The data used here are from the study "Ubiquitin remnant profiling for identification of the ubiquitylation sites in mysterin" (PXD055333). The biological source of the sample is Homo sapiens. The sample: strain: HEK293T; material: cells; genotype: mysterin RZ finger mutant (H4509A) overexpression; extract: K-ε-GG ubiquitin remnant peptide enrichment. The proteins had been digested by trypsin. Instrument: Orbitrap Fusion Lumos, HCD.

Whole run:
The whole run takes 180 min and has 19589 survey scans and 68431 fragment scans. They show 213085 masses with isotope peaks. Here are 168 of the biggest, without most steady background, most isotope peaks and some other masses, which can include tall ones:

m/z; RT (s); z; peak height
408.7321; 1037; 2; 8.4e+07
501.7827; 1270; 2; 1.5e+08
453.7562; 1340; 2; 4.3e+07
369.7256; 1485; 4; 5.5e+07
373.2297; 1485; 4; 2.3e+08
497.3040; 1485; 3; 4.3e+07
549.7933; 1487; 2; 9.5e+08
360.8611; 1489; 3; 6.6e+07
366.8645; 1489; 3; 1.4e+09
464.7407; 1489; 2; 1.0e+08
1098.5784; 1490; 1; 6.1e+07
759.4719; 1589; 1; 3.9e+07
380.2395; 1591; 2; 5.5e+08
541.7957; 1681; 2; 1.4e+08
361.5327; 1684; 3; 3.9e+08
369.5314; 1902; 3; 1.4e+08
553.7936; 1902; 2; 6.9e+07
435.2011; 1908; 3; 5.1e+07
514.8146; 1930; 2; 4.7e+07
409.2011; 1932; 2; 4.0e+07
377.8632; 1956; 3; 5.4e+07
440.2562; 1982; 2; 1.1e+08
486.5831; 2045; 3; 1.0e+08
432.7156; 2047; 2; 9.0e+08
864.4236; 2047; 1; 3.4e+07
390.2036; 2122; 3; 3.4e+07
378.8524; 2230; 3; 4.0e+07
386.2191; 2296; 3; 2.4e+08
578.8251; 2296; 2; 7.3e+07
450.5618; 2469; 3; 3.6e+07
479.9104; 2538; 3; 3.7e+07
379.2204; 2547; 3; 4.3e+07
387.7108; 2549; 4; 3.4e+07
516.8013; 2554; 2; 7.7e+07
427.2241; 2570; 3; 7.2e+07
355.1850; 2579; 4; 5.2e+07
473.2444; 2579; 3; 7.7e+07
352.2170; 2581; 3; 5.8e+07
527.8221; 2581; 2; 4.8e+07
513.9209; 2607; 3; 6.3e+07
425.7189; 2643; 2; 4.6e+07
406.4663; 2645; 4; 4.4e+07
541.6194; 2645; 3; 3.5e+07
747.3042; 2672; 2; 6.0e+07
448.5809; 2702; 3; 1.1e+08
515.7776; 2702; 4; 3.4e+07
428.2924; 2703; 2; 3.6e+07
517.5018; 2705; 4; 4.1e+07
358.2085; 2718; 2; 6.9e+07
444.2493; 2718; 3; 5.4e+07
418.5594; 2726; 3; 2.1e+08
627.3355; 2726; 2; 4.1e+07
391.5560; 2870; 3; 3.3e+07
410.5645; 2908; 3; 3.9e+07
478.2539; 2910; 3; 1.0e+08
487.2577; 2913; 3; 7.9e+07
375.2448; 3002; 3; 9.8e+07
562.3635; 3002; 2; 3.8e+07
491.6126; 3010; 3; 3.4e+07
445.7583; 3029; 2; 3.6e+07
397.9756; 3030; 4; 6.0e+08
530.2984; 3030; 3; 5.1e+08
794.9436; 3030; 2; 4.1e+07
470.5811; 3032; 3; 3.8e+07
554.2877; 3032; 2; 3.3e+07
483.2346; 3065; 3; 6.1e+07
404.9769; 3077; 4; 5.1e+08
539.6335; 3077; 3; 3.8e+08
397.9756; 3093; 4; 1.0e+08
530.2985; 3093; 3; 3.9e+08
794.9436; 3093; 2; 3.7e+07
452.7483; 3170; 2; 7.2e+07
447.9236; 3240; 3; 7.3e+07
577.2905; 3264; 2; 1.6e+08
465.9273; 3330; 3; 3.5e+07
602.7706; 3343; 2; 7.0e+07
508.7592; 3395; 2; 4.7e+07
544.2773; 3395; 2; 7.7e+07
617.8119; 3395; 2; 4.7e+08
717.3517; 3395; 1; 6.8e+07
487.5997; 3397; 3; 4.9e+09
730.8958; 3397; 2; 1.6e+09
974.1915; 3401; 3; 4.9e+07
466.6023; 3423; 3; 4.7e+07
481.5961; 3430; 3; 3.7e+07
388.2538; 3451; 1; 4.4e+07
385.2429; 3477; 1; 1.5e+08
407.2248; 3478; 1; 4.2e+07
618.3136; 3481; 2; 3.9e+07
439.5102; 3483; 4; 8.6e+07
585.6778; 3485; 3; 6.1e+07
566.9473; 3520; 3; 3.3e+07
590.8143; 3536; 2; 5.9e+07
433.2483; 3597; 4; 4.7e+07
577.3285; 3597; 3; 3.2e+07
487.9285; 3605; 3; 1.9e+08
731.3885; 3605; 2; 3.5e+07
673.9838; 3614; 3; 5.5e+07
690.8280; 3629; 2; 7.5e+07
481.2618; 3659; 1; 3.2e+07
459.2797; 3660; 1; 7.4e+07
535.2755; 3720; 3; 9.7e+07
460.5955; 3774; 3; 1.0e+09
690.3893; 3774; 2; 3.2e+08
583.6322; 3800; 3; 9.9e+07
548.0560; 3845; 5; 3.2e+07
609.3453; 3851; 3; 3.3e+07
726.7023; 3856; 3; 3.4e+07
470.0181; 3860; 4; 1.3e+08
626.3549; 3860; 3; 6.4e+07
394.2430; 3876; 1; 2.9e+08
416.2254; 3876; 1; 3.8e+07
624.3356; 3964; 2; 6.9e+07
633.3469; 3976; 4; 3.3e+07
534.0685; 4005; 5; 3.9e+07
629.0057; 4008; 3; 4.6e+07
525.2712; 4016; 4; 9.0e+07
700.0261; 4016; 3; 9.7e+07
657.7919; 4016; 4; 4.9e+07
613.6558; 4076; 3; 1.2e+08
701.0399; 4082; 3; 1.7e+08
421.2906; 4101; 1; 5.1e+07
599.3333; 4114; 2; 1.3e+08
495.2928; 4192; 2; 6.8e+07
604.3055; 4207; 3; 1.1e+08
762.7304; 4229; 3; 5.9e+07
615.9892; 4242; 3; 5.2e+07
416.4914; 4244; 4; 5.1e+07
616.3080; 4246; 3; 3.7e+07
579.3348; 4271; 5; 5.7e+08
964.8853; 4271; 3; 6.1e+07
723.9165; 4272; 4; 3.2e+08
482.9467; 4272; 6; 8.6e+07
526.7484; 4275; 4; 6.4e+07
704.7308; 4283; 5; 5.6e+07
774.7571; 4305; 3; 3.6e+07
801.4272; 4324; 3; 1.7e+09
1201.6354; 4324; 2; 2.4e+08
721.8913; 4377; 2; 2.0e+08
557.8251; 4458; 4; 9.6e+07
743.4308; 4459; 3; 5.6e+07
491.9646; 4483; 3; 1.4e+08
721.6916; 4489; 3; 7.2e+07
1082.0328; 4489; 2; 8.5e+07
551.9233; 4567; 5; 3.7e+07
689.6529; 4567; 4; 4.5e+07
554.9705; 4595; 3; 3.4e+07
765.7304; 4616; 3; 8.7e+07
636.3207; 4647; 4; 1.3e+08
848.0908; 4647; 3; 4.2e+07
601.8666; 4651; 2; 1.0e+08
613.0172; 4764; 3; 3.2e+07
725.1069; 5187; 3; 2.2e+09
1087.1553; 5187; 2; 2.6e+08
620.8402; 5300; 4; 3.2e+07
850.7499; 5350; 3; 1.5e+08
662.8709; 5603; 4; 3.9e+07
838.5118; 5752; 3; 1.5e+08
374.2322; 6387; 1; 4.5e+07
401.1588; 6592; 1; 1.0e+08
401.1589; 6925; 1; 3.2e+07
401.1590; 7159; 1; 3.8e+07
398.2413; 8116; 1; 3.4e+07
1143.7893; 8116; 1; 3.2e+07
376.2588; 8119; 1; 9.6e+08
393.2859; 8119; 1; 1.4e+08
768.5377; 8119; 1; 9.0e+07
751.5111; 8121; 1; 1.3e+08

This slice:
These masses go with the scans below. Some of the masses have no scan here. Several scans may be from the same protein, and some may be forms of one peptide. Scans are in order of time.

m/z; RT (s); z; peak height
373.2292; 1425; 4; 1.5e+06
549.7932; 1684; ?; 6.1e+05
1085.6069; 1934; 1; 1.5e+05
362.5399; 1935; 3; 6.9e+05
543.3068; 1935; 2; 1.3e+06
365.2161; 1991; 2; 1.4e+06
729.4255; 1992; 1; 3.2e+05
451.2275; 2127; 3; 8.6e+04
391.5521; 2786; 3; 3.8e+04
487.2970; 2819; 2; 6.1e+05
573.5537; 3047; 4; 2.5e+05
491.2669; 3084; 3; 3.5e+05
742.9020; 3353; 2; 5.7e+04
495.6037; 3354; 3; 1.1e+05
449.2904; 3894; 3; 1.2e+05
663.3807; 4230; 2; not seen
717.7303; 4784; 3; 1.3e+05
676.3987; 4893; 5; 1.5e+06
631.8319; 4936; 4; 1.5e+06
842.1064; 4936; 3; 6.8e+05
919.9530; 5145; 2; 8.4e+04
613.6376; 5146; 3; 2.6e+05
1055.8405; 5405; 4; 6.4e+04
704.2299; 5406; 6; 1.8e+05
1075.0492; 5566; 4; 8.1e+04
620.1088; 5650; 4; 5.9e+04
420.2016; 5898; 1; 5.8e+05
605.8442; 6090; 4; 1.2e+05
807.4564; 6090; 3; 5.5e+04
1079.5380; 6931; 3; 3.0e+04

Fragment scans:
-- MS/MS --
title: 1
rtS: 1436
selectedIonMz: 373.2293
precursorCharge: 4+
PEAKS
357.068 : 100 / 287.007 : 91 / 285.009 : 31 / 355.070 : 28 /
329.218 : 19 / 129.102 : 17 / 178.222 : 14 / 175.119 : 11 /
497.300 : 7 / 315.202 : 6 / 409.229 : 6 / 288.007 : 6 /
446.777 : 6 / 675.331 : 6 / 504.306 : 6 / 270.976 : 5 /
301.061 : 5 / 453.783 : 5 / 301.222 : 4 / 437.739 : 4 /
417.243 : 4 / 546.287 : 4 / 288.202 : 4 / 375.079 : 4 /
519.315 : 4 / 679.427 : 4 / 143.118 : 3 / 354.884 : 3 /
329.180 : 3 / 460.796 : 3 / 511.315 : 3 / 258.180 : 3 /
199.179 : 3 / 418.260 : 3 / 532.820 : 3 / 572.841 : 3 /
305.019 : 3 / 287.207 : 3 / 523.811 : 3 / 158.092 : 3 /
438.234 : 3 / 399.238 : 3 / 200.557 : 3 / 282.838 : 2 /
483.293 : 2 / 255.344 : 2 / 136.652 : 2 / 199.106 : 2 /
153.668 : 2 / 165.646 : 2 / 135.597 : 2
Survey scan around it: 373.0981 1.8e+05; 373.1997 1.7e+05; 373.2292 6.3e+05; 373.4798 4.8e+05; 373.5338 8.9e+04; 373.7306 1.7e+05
Hits: unknown

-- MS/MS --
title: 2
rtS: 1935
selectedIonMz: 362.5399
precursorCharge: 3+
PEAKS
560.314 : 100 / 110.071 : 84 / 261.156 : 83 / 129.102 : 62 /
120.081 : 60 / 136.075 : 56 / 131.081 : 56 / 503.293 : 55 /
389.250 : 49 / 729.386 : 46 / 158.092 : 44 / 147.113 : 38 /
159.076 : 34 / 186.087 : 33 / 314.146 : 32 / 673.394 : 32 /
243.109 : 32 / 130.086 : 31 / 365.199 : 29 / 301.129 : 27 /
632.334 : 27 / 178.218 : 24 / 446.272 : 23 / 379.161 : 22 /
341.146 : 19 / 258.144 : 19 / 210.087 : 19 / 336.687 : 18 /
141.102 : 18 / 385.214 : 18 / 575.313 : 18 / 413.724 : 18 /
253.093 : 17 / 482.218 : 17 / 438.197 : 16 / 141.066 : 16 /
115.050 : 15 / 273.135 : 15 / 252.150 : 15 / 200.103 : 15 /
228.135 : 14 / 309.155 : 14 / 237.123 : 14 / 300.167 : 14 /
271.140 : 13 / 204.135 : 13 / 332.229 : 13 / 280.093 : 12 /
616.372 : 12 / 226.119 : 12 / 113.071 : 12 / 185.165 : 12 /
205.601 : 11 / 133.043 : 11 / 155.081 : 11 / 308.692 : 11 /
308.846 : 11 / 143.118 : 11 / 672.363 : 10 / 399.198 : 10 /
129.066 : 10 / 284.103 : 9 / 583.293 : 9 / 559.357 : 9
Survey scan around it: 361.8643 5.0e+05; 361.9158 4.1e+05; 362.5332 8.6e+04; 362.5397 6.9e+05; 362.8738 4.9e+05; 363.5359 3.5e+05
Hits:
#1 NAGAVIGK(gg)GGK [0.99]
Protein: Heterogeneous nuclear ribonucleoprotein K (HNRNPK, P61978)
Labelled peaks: 129.102 is y1-H2O | 130.086 is y1-NH3 | 131.081 is y3²⁺ | 147.113 is y1 | 158.092 is a2 | 186.087 is b2 | 200.103 is internal-AGA | 204.135 is y2 | 228.135 is internal-GAV | 243.109 is b3 | 252.150 is y4²⁺ | 261.156 is y3 | 314.146 is b4 | 503.293 is y4 | 560.314 is y5 | 673.394 is y6

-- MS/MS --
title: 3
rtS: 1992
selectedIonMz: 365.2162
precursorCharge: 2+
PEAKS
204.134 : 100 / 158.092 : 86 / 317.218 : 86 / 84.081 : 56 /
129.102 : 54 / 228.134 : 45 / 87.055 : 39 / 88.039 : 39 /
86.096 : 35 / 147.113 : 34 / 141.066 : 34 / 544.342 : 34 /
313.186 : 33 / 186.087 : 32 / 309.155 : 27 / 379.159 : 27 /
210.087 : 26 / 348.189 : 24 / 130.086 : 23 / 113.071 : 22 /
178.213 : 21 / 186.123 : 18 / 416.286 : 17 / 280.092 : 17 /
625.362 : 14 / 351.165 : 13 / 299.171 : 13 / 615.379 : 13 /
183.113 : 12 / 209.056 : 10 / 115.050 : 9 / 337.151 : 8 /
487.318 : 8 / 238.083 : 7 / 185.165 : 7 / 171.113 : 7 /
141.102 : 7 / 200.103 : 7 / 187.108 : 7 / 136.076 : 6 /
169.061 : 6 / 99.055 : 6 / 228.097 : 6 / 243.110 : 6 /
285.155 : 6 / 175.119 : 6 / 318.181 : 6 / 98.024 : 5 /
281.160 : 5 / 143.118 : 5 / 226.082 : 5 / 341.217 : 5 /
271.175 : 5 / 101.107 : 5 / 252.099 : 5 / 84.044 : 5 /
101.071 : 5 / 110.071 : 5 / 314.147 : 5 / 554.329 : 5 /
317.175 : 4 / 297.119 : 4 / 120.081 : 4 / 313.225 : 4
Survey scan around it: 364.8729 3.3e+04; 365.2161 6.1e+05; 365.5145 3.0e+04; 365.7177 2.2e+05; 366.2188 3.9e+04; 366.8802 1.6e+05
Relative to scan 2, the neutral mass is about 356.18 Da lighter. Recurring here: that scan's b2, b3, b4, y1 and y2. Moved by the same mass: that scan's y6 to 317.218 (y3 here).
Hits:
#1 NAGAVIGK [0.99]
Protein: Heterogeneous nuclear ribonucleoprotein K (HNRNPK, P61978)
Labelled peaks: 84.081 is immonium K-NH3 | 86.096 is immonium L/I | 87.055 is a1 | 101.107 is immonium K | 129.102 is y1-H2O | 130.086 is y1-NH3 | 143.118 is internal-AV-CO | 147.113 is y1 | 158.092 is a2 | 169.061 is b2-NH3 | 171.113 is internal-AV | 186.087 is b2 | 186.123 is y2-H2O | 187.108 is y2-NH3 | 200.103 is internal-AGA | 204.134 is y2 | 226.082 is b3-NH3 | 228.134 is internal-GAV | 243.110 is b3 | 297.119 is b4-NH3 | 299.171 is internal-AGAV | 314.147 is b4 | 317.218 is y3 | 341.217 is internal-GAVI | 416.286 is y4 | 487.318 is y5 | 544.342 is y6 | 615.379 is y7

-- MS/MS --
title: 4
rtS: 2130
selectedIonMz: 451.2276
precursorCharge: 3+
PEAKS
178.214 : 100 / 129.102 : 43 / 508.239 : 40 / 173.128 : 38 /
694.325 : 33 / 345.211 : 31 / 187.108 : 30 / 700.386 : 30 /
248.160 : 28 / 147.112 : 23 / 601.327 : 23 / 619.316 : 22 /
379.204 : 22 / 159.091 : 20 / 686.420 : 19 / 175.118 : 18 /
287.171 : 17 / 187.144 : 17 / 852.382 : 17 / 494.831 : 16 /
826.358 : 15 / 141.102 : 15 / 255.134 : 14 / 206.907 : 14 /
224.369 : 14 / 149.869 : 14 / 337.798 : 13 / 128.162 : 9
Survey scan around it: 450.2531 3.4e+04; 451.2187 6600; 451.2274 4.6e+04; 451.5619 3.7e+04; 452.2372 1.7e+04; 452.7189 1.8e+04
Hits:
#1 KK(gg)ESAWEMTK [0.60]
#2 K(gg)KESAWEMTK [0.40]
Protein: H(+)/Cl(-) exchange transporter 3 (CLCN3, P51790)
Labelled peaks for the leading candidate: 129.102 is y1-H2O | 147.112 is y1 | 159.091 is immonium W | 248.160 is y2 | 379.204 is y3 | 508.239 is y4 | 694.325 is y5 | 852.382 is y7

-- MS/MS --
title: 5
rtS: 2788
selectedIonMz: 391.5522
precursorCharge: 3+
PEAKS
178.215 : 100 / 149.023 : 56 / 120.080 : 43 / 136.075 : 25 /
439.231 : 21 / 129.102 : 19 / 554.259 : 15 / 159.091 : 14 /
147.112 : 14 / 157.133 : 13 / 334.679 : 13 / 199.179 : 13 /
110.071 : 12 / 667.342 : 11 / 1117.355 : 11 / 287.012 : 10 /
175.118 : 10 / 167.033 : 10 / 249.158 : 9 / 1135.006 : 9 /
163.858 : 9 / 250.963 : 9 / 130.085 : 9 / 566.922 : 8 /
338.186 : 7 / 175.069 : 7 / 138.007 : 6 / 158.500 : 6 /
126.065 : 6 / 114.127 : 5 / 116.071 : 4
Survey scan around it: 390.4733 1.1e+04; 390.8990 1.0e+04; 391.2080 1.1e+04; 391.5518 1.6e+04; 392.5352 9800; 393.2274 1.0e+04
Hits: no reliable match

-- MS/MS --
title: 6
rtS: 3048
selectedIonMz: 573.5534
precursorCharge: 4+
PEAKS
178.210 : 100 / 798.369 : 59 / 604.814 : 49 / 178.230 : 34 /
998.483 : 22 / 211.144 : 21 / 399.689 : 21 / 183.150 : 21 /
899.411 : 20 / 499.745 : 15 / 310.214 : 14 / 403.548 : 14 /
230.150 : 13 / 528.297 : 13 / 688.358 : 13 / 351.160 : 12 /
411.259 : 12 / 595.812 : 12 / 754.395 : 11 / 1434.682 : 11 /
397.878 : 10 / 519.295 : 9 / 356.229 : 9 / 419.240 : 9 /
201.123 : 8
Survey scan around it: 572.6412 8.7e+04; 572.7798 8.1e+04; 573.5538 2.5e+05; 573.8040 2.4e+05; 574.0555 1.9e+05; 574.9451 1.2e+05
Hits:
#1 TKGPDAASK(gg)LPLVTPHTQC(cam)R [0.75]
#2 TK(gg)GPDAASKLPLVTPHTQC(cam)R [0.15]
Protein: 26S proteasome regulatory subunit 4 (PSMC1, P62191)
Labelled peaks for the leading candidate: 183.150 is internal-LP-CO | 201.123 is internal-VT | 211.144 is internal-LP | 230.150 is b2 | 310.214 is internal-PLV | 351.160 is y5²⁺ | 356.229 is internal-K(gg)L | 399.689 is y6²⁺ | 403.548 is y10³⁺ | 411.259 is internal-PLVT | 499.745 is y8²⁺ | 595.812 is y10-H2O²⁺ | 604.814 is y10²⁺ | 798.369 is y6 | 899.411 is y7 | 998.483 is y8

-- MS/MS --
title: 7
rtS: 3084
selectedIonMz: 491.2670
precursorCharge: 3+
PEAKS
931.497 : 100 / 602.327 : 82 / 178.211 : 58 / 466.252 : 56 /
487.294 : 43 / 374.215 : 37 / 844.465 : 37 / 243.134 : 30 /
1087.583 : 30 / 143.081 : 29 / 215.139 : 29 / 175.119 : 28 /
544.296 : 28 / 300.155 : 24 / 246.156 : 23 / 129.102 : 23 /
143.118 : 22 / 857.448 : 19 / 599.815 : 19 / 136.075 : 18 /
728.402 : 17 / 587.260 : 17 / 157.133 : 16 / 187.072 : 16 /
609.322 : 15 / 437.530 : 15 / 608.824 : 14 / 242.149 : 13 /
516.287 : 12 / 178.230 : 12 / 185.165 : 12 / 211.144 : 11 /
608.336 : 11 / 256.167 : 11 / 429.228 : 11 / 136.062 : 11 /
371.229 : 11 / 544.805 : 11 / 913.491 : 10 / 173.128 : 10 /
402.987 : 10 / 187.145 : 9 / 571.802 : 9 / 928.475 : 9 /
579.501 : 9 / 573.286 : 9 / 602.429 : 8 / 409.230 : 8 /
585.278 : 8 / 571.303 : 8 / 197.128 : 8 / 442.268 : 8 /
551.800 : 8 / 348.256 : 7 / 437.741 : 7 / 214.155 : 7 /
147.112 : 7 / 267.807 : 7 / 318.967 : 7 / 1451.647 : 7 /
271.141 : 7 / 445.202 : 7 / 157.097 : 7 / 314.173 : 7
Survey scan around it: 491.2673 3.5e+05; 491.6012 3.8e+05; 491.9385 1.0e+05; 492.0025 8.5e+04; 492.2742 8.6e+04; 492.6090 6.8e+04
Hits:
#1 AALEGVSK(gg)DLQAR [0.99]
Protein: E3 ubiquitin-protein ligase TRIM32 (TRIM32, Q13049)
Labelled peaks: 129.102 is internal-GV-CO | 143.081 is b2 | 157.097 is internal-GV | 175.119 is y1 | 187.072 is internal-EG | 214.155 is internal-LQ-CO | 215.139 is internal-LE-CO | 242.149 is internal-LQ | 243.134 is internal-LE | 246.156 is y2 | 256.167 is b3 | 300.155 is internal-LEG | 314.173 is internal-ALE | 374.215 is y3 | 445.202 is internal-SK(gg)D | 466.252 is y7²⁺ | 487.294 is y4 | 544.296 is y9²⁺ | 599.815 is y10-H2O²⁺ | 602.327 is y5 | 608.824 is y10²⁺ | 609.322 is y10²⁺+i | 844.465 is y6 | 913.491 is y7-H2O | 931.497 is y7 | 1087.583 is y9

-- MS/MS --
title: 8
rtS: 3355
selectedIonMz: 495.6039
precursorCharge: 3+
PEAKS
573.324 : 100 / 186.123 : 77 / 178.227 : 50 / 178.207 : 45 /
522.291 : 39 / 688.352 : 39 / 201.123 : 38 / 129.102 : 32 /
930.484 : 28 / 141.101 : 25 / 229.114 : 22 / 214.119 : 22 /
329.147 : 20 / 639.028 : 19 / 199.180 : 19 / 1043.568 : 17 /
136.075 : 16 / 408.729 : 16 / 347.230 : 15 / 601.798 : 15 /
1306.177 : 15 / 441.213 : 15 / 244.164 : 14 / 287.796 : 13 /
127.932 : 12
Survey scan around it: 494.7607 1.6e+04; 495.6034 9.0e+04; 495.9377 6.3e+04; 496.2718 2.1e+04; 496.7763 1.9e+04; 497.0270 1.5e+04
Hits:
#1 NVDILK(gg)DPETVK [0.99]
Protein: Exportin-1 (XPO1, O14980)
Labelled peaks: 129.102 is y1-H2O | 186.123 is a2 | 201.123 is internal-TV | 214.119 is b2 | 329.147 is b3 | 347.230 is y3 | 522.291 is y8²⁺ | 573.324 is y5 | 688.352 is y6 | 930.484 is y7 | 1043.568 is y8

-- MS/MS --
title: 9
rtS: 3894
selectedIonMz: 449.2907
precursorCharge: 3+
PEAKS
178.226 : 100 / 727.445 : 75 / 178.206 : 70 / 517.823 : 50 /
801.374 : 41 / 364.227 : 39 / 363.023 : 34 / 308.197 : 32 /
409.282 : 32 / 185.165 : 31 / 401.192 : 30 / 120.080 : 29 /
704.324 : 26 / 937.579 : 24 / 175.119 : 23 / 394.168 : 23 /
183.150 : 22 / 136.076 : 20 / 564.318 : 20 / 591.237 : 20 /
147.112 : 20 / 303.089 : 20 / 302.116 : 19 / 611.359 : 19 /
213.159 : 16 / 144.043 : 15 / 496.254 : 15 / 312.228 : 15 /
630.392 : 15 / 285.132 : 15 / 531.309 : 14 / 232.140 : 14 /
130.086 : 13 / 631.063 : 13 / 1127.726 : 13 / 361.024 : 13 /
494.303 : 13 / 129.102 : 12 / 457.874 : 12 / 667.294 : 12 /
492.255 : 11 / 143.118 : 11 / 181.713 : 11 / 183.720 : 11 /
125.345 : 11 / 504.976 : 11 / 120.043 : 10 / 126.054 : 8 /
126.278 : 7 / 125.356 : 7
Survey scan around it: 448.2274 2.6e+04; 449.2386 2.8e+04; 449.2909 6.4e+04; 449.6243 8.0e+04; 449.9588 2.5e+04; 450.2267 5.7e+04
Hits:
#1 IVVPPLPGK(gg)ALK [0.99]
Protein: Sorting nexin-12 (SNX12, Q9UMY4)
Labelled peaks: 129.102 is y1-H2O | 130.086 is y1-NH3 | 147.112 is y1 | 185.165 is a2 | 213.159 is b2 | 308.197 is internal-PPL | 312.228 is b3 | 364.227 is y6²⁺ | 409.282 is b4 | 517.823 is y9²⁺ | 630.392 is y5 | 727.445 is y6 | 937.579 is y8

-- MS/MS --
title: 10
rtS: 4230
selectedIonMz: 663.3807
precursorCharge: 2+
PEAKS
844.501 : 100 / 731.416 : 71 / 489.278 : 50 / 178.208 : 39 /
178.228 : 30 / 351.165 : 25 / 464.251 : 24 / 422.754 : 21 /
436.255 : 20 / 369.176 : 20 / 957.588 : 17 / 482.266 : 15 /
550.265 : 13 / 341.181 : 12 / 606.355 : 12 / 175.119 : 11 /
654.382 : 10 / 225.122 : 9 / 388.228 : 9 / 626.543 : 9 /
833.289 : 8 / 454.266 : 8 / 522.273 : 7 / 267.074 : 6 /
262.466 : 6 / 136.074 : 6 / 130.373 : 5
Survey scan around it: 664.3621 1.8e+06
Hits:
#1 (pyro)-QLGSILK(gg)TNVR [0.99]
Protein: Exportin-1 (XPO1, O14980)
Labelled peaks: 175.119 is y1 | 225.122 is b2 | 341.181 is a4 | 351.165 is b4-H2O | 369.176 is b4 | 388.228 is y3 | 422.754 is y6²⁺ | 454.266 is a5 | 464.251 is b5-H2O | 482.266 is b5 | 489.278 is y4 | 654.382 is precursor-H2O²⁺ | 731.416 is y5 | 844.501 is y6 | 957.588 is y7

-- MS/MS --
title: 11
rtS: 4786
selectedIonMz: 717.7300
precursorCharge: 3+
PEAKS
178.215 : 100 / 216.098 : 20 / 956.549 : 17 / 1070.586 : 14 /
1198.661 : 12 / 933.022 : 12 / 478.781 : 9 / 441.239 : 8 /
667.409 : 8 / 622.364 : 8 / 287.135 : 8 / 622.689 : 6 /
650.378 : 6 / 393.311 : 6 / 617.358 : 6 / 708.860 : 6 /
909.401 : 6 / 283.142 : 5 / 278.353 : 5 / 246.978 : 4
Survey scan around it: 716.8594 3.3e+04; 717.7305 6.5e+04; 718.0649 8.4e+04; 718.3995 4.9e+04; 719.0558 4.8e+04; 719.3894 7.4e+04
Hits:
#1 SQAPTLELLQNPK(gg)EVLTR [0.90]
Protein: E3 ubiquitin-protein ligase TRIM4 (TRIM4, Q9C037)
Labelled peaks: 216.098 is b2 | 287.135 is b3 | 478.781 is y7²⁺ | 617.358 is y5 | 933.022 is y15²⁺ | 956.549 is y7 | 1070.586 is y8 | 1198.661 is y9

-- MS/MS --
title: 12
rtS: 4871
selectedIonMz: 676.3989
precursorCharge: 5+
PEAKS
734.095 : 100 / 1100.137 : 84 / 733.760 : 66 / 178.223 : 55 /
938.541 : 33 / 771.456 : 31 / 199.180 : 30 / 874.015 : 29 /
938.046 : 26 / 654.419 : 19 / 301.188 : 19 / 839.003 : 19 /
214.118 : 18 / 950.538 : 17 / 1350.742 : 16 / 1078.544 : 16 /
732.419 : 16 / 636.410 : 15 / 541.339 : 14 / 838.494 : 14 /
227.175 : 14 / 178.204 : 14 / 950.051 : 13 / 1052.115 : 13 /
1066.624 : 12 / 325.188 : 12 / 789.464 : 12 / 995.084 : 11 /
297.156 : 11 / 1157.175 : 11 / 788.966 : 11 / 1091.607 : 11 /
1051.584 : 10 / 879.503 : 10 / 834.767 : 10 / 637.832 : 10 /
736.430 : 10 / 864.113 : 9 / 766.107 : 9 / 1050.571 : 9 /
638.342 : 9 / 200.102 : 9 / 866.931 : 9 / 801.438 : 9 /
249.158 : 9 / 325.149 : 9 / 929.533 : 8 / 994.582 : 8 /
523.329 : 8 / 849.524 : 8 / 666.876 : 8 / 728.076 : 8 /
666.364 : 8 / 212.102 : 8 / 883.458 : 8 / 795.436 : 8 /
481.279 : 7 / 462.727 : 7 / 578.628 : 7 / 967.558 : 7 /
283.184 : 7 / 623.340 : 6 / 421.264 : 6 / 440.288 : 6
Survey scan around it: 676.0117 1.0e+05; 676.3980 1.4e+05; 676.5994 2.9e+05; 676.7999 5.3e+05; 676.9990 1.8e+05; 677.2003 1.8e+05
Hits:
#1 LLGGVTIAQGGVLPNIQAVLLPKK(gg)TESHKPGK [0.55]
#2 LLGGVTIAQGGVLPNIQAVLLPK(gg)KTESHKPGK [0.35]
#3 LLGGVTIAQGGVLPNIQAVLLPKKTESHK(gg)PGK [0.05]
Protein: Histone H2A type 2-B (H2AC21, Q8IUE6)
Labelled peaks for the leading candidate: 199.180 is a2 | 200.102 is internal-AQ | 212.102 is internal-PN | 214.118 is internal-GGV | 227.175 is b2 | 301.188 is y3 | 325.188 is internal-LPN | 440.288 is b5 | 523.329 is b6-H2O | 541.339 is b6 | 636.410 is b7-H2O | 654.419 is b7 | 666.876 is y11-H2O²⁺ | 732.419 is y12²⁺ | 733.760 is y19³⁺ | 734.095 is y19³⁺+i | 771.456 is y20³⁺ | 788.966 is y13²⁺ | 789.464 is y13²⁺+i | 838.494 is y14²⁺ | 839.003 is y14²⁺+i | 874.015 is y15²⁺ | 883.458 is y8 | 929.533 is y16-NH3²⁺ | 938.046 is y16²⁺ | 938.541 is y16²⁺+i | 950.538 is b11-NH3 | 967.558 is b11 | 994.582 is y17²⁺ | 995.084 is y17²⁺+i | 1066.624 is b12 | 1091.607 is y19-NH3²⁺ | 1100.137 is y19²⁺ | 1350.742 is y11

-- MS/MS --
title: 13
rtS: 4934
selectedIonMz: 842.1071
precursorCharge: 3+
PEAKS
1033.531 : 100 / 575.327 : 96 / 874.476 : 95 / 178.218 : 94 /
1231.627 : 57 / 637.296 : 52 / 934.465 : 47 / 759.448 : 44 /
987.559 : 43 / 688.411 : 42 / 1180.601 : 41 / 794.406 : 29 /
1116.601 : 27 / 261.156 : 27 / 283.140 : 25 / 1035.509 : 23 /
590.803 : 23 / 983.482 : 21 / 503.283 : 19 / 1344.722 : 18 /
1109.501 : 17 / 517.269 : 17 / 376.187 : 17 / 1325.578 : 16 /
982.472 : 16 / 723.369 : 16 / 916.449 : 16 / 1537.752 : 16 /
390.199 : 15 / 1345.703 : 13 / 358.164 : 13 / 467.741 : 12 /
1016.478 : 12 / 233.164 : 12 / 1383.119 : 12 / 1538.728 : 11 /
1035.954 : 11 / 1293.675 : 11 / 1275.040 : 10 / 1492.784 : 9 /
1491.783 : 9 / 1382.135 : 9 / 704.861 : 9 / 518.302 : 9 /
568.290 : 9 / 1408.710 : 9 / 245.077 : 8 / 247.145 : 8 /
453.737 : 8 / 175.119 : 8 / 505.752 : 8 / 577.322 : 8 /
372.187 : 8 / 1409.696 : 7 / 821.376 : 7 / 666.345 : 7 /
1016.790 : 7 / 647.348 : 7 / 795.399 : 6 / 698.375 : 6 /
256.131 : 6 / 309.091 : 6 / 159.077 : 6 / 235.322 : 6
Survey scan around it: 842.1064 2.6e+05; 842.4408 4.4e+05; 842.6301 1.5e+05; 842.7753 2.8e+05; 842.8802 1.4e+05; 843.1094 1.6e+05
Hits:
#1 VAEEHAPSIVFIDEIDAIGTK(gg)R [0.99]
Protein: 26S proteasome regulatory subunit 4 (PSMC1, P62191)
Labelled peaks: 159.077 is internal-GT | 175.119 is y1 | 245.077 is internal-DE | 247.145 is internal-VF | 256.131 is internal-APS | 358.164 is internal-IDE | 376.187 is internal-FID | 467.741 is b9²⁺ | 517.269 is b10²⁺ | 518.302 is y3 | 575.327 is y4 | 590.803 is b11²⁺ | 637.296 is b6 | 647.348 is b12²⁺ | 688.411 is y5 | 704.861 is b13²⁺ | 759.448 is y6 | 821.376 is b8 | 874.476 is y7 | 916.449 is b9-H2O | 934.465 is b9 | 987.559 is y8 | 1033.531 is b10 | 1116.601 is y9 | 1180.601 is b11 | 1231.627 is y10 | 1293.675 is b12 | 1344.722 is y11 | 1408.710 is b13 | 1491.783 is y12 | 1492.784 is y12+i | 1537.752 is b14

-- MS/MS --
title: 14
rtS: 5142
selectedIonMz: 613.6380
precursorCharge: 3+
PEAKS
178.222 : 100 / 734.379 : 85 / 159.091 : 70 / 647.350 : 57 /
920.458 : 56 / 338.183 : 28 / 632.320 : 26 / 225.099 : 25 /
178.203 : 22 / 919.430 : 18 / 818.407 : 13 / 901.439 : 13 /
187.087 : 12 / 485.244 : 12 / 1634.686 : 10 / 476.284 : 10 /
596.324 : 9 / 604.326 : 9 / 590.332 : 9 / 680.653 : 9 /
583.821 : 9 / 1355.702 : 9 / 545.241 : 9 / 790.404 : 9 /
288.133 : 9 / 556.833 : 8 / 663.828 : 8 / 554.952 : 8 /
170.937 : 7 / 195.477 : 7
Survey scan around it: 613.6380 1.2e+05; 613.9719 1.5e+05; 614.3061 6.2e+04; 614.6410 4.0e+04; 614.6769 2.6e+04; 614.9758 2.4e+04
Hits:
#1 SHIFFWTWSGNSLTR [0.99]
Protein: Echinoderm microtubule-associated protein-like 4 (EML4, Q9HC35)
Labelled peaks: 159.091 is immonium W | 225.099 is b2 | 288.133 is internal-WT | 338.183 is b3 | 476.284 is y4 | 590.332 is y5 | 604.326 is a5 | 632.320 is b5 | 647.350 is y6 | 734.379 is y7 | 790.404 is a6 | 818.407 is b6 | 901.439 is b7-H2O | 920.458 is y8

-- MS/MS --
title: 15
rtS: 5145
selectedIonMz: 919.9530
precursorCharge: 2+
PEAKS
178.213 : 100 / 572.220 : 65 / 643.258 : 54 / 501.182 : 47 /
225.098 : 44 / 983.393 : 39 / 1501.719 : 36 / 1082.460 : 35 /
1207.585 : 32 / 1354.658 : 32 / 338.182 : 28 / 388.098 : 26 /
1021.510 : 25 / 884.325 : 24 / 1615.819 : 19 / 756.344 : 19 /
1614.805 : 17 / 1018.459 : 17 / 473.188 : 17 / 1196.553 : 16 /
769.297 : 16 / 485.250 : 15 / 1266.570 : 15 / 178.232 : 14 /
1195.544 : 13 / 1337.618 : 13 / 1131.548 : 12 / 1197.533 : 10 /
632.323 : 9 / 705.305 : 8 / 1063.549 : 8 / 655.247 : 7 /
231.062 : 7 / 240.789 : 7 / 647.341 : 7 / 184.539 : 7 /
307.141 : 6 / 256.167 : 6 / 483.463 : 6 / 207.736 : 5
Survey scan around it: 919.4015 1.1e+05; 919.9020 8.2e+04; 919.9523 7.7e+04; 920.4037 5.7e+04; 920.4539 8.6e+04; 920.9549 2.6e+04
Same neutral mass as scan 14, at another charge and at about the same time. The peaks in common include that scan's b2, b3, b5 and y6.
Hits:
#1 SHIFFWTWSGNSLTR [0.90]
Protein: Echinoderm microtubule-associated protein-like 4 (EML4, Q9HC35)
Labelled peaks: 225.098 is b2 | 338.182 is b3 | 485.250 is b4 | 632.323 is b5 | 647.341 is y6 | 1021.510 is y9 | 1207.585 is y10 | 1337.618 is y11-NH3 | 1354.658 is y11 | 1501.719 is y12 | 1614.805 is y13 | 1615.819 is y13+i

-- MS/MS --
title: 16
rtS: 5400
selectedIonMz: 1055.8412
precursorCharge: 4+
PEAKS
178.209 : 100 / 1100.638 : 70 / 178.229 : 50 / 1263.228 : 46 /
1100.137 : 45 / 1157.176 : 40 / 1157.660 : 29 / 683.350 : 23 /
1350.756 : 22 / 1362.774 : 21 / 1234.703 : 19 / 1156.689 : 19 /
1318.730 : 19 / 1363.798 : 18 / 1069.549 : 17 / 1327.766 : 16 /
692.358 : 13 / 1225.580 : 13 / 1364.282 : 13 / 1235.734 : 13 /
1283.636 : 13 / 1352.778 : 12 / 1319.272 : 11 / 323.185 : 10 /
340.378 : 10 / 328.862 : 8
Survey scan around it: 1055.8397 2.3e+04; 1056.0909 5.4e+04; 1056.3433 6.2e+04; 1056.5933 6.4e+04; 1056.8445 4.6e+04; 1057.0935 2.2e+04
Hits:
#1 NDEELNKLLGGVTIAQGGVLPNIQAVLLPKKTESHK(gg)PGK [0.30]
#2 NDEELNKLLGGVTIAQGGVLPNIQAVLLPKK(gg)TESHKPGK [0.20]
#3 NDEELNKLLGGVTIAQGGVLPNIQAVLLPK(gg)KTESHKPGK [0.10]
#4 none of these [0.40]
Protein: Histone H2A type 2-B (H2AC21, Q8IUE6), if the peptide is right
Labelled peaks for the leading candidate: 683.350 is b13-H2O²⁺ | 692.358 is b13²⁺ | 1069.549 is b9 | 1100.137 is y19²⁺ | 1100.638 is y19²⁺+i | 1156.689 is y20²⁺ | 1234.703 is y22²⁺ | 1263.228 is y23²⁺ | 1318.730 is y24-NH3²⁺ | 1350.756 is y11 | 1362.774 is y25²⁺

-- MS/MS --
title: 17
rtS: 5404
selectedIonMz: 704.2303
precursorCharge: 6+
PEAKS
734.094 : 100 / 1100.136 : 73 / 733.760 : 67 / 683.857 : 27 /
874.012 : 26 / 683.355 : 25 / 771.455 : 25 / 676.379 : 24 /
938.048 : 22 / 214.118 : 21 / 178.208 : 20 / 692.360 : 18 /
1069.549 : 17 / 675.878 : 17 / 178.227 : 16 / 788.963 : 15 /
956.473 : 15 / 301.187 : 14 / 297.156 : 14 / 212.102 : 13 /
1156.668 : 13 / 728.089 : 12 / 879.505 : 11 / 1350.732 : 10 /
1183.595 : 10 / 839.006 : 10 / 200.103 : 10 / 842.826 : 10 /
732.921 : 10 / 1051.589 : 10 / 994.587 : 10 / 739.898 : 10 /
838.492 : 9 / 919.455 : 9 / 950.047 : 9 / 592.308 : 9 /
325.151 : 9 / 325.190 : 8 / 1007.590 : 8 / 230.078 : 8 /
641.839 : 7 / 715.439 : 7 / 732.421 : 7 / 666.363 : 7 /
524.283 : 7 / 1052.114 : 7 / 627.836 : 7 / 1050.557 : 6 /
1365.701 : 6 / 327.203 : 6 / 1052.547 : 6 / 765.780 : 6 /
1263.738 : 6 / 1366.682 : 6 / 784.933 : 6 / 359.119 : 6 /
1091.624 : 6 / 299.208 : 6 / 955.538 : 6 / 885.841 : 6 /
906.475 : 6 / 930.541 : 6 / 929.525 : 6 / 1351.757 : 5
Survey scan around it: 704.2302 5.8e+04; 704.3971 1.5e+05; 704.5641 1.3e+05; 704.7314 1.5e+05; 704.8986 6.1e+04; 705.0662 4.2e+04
Hits:
#1 NDEELNKLLGGVTIAQGGVLPNIQAVLLPKK(gg)TESHKPGK [0.35]
#2 NDEELNKLLGGVTIAQGGVLPNIQAVLLPKKTESHK(gg)PGK [0.30]
#3 NDEELNKLLGGVTIAQGGVLPNIQAVLLPK(gg)KTESHKPGK [0.25]
#4 none of these [0.10]
Protein: Histone H2A type 2-B (H2AC21, Q8IUE6)
Labelled peaks for the leading candidate: 200.103 is internal-AQ | 212.102 is internal-PN | 214.118 is internal-GGV | 230.078 is b2 | 301.187 is y3 | 327.203 is internal-LGGV | 359.119 is b3 | 524.283 is internal-PNIQA | 592.308 is b11²⁺ | 641.839 is b12²⁺ | 675.878 is y11²⁺ | 676.379 is y11²⁺+i | 683.355 is b13-H2O²⁺ | 683.857 is b13-NH3²⁺ | 692.360 is b13²⁺ | 732.421 is y12²⁺ | 732.921 is y12²⁺+i | 733.760 is y19³⁺ | 734.094 is y19³⁺+i | 739.898 is b14-H2O²⁺ | 771.455 is y20³⁺ | 788.963 is y13²⁺ | 838.492 is y14²⁺ | 874.012 is y15²⁺ | 929.525 is y16-NH3²⁺ | 938.048 is y16²⁺ | 956.473 is b8 | 994.587 is y17²⁺ | 1069.549 is b9 | 1091.624 is y19-NH3²⁺ | 1100.136 is y19²⁺ | 1156.668 is y20²⁺ | 1183.595 is b11 | 1350.732 is y11 | 1365.701 is b13-H2O | 1366.682 is b13-NH3

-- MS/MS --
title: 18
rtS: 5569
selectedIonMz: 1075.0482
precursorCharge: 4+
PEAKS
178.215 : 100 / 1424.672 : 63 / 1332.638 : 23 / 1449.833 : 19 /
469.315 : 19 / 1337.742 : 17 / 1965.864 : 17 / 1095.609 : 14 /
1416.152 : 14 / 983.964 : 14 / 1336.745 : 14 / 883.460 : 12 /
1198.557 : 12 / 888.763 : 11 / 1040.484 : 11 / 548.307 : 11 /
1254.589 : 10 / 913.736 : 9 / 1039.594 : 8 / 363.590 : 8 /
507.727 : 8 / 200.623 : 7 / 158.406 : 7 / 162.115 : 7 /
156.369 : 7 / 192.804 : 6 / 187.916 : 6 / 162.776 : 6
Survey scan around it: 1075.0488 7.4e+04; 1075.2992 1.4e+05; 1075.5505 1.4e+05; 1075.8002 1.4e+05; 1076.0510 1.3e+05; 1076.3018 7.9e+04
Hits:
#1 K(gg)IIPTLEEGLQLPSPTATSQLPLESDAVEC(cam)LNYQHYK [0.60]
#2 none of these [0.40]
Protein: Heterogeneous nuclear ribonucleoprotein K (HNRNPK, P61978), if the peptide is right
Labelled peaks: 469.315 is b3 | 548.307 is b9²⁺ | 888.763 is y23³⁺ | 1095.609 is b9 | 1332.638 is y23²⁺ | 1336.745 is b11 | 1337.742 is b11+i | 1416.152 is y25-NH3²⁺ | 1424.672 is y11 | 1449.833 is b12

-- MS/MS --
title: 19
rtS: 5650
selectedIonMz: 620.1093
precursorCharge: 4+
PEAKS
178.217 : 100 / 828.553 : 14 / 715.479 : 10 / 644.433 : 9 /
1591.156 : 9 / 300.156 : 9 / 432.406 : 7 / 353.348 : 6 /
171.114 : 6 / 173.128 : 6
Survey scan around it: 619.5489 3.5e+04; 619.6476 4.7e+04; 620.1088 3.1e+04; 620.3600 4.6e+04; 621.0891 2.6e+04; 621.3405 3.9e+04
Hits:
#1 LGELLGHPSFQVK(gg)ELALSALLK [0.60]
#2 none of these [0.40]
Protein: Nucleolar complex protein 4 homolog (NOC4L, Q9BVI4), if the peptide is right
Labelled peaks: 171.114 is b2 | 300.156 is b3 | 644.433 is y6 | 715.479 is y7 | 828.553 is y8

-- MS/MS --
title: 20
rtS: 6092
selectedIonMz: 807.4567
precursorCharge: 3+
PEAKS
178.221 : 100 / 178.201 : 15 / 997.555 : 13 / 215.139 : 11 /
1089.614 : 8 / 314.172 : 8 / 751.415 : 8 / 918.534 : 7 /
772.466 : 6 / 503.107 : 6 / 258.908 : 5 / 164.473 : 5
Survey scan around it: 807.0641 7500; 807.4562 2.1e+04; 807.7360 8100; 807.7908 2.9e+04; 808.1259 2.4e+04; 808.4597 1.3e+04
Hits:
#1 ELALSALLK(gg)FVQLEGAHPLEK [0.90]
Protein: Nucleolar complex protein 4 homolog (NOC4L, Q9BVI4)
Labelled peaks: 215.139 is a2 | 314.172 is b3 | 751.415 is y7 | 918.534 is y15²⁺ | 997.555 is y17²⁺ | 1089.614 is y19²⁺

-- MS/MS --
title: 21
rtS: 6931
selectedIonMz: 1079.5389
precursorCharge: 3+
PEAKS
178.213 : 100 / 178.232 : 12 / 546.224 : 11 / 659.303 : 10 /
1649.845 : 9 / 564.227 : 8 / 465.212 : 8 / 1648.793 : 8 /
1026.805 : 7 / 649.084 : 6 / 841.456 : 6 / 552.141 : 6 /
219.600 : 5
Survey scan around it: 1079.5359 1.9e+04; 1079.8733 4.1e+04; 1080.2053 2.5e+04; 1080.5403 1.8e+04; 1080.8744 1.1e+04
Hits:
#1 (ac)-AEYGTLLQDLTNNITLEDLEQLK(gg)SAC(cam)K [0.60]
#2 none of these [0.40]
Protein: Astrocytic phosphoprotein PEA-15 (PEA15, Q15121), if the peptide is right
Labelled peaks: 465.212 is y4 | 546.224 is b5-H2O | 564.227 is b5 | 659.303 is b6-H2O | 1648.793 is y13

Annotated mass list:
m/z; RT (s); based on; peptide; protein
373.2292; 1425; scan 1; no label; -
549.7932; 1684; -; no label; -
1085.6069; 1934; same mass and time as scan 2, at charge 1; NAGAVIGK(gg)GGK; HNRNPK
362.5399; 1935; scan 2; NAGAVIGK(gg)GGK; HNRNPK
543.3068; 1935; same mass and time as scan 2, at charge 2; NAGAVIGK(gg)GGK; HNRNPK
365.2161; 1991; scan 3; NAGAVIGK; HNRNPK
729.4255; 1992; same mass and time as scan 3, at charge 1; NAGAVIGK; HNRNPK
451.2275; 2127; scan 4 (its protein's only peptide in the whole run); KK(gg)ESAWEMTK (site uncertain); CLCN3 (rests on one peptide)
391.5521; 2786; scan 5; no label; -
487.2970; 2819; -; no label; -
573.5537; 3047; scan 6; TKGPDAASK(gg)LPLVTPHTQC(cam)R (site uncertain); PSMC1
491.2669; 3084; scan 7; AALEGVSK(gg)DLQAR; TRIM32
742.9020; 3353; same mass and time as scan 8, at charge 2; NVDILK(gg)DPETVK; XPO1
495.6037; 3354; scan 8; NVDILK(gg)DPETVK; XPO1
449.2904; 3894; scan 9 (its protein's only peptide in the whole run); IVVPPLPGK(gg)ALK; SNX12 (rests on one peptide)
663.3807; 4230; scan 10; (pyro)-QLGSILK(gg)TNVR; XPO1
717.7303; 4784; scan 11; SQAPTLELLQNPK(gg)EVLTR; TRIM4
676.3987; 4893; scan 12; LLGGVTIAQGGVLPNIQAVLLPKK(gg)TESHKPGK (site uncertain); H2AC21
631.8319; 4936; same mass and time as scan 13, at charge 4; VAEEHAPSIVFIDEIDAIGTK(gg)R; PSMC1
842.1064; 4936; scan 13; VAEEHAPSIVFIDEIDAIGTK(gg)R; PSMC1
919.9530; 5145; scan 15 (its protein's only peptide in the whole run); SHIFFWTWSGNSLTR; EML4 (rests on one peptide)
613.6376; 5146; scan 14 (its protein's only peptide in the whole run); SHIFFWTWSGNSLTR; EML4 (rests on one peptide)
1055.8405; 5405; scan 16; NDEELNKLLGGVTIAQGGVLPNIQAVLLPKKTESHK(gg)PGK (only a guess); H2AC21, if the peptide is right
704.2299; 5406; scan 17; NDEELNKLLGGVTIAQGGVLPNIQAVLLPKK(gg)TESHKPGK (site uncertain); H2AC21
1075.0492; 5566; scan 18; K(gg)IIPTLEEGLQLPSPTATSQLPLESDAVEC(cam)LNYQHYK (uncertain); HNRNPK, if the peptide is right
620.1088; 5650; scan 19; LGELLGHPSFQVK(gg)ELALSALLK (uncertain); NOC4L, if the peptide is right
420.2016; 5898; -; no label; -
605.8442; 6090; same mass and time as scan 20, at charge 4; ELALSALLK(gg)FVQLEGAHPLEK; NOC4L
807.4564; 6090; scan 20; ELALSALLK(gg)FVQLEGAHPLEK; NOC4L
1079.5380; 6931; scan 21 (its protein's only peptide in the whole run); (ac)-AEYGTLLQDLTNNITLEDLEQLK(gg)SAC(cam)K (uncertain); PEA15, if the peptide is right (rests on one peptide)

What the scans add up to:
- Scans 2 and 3: 2 peptides of Heterogeneous nuclear ribonucleoprotein K (HNRNPK, P61978). These scans cover residues 53-63 of its 463 residues. Scan 18 may belong here too.
- Scans 6 and 13: 2 peptides of 26S proteasome regulatory subunit 4 (PSMC1, P62191). These scans cover residues 40-59 and 273-294 of its 440 residues.
- Scans 8 and 10: 2 peptides of Exportin-1 (XPO1, O14980). These scans cover residues 675-697 of its 1071 residues.
- Scans 12 and 17: 2 peptides of Histone H2A type 2-B (H2AC21, Q8IUE6). These scans cover residues 90-128 of its 130 residues. Scan 16 may belong here too.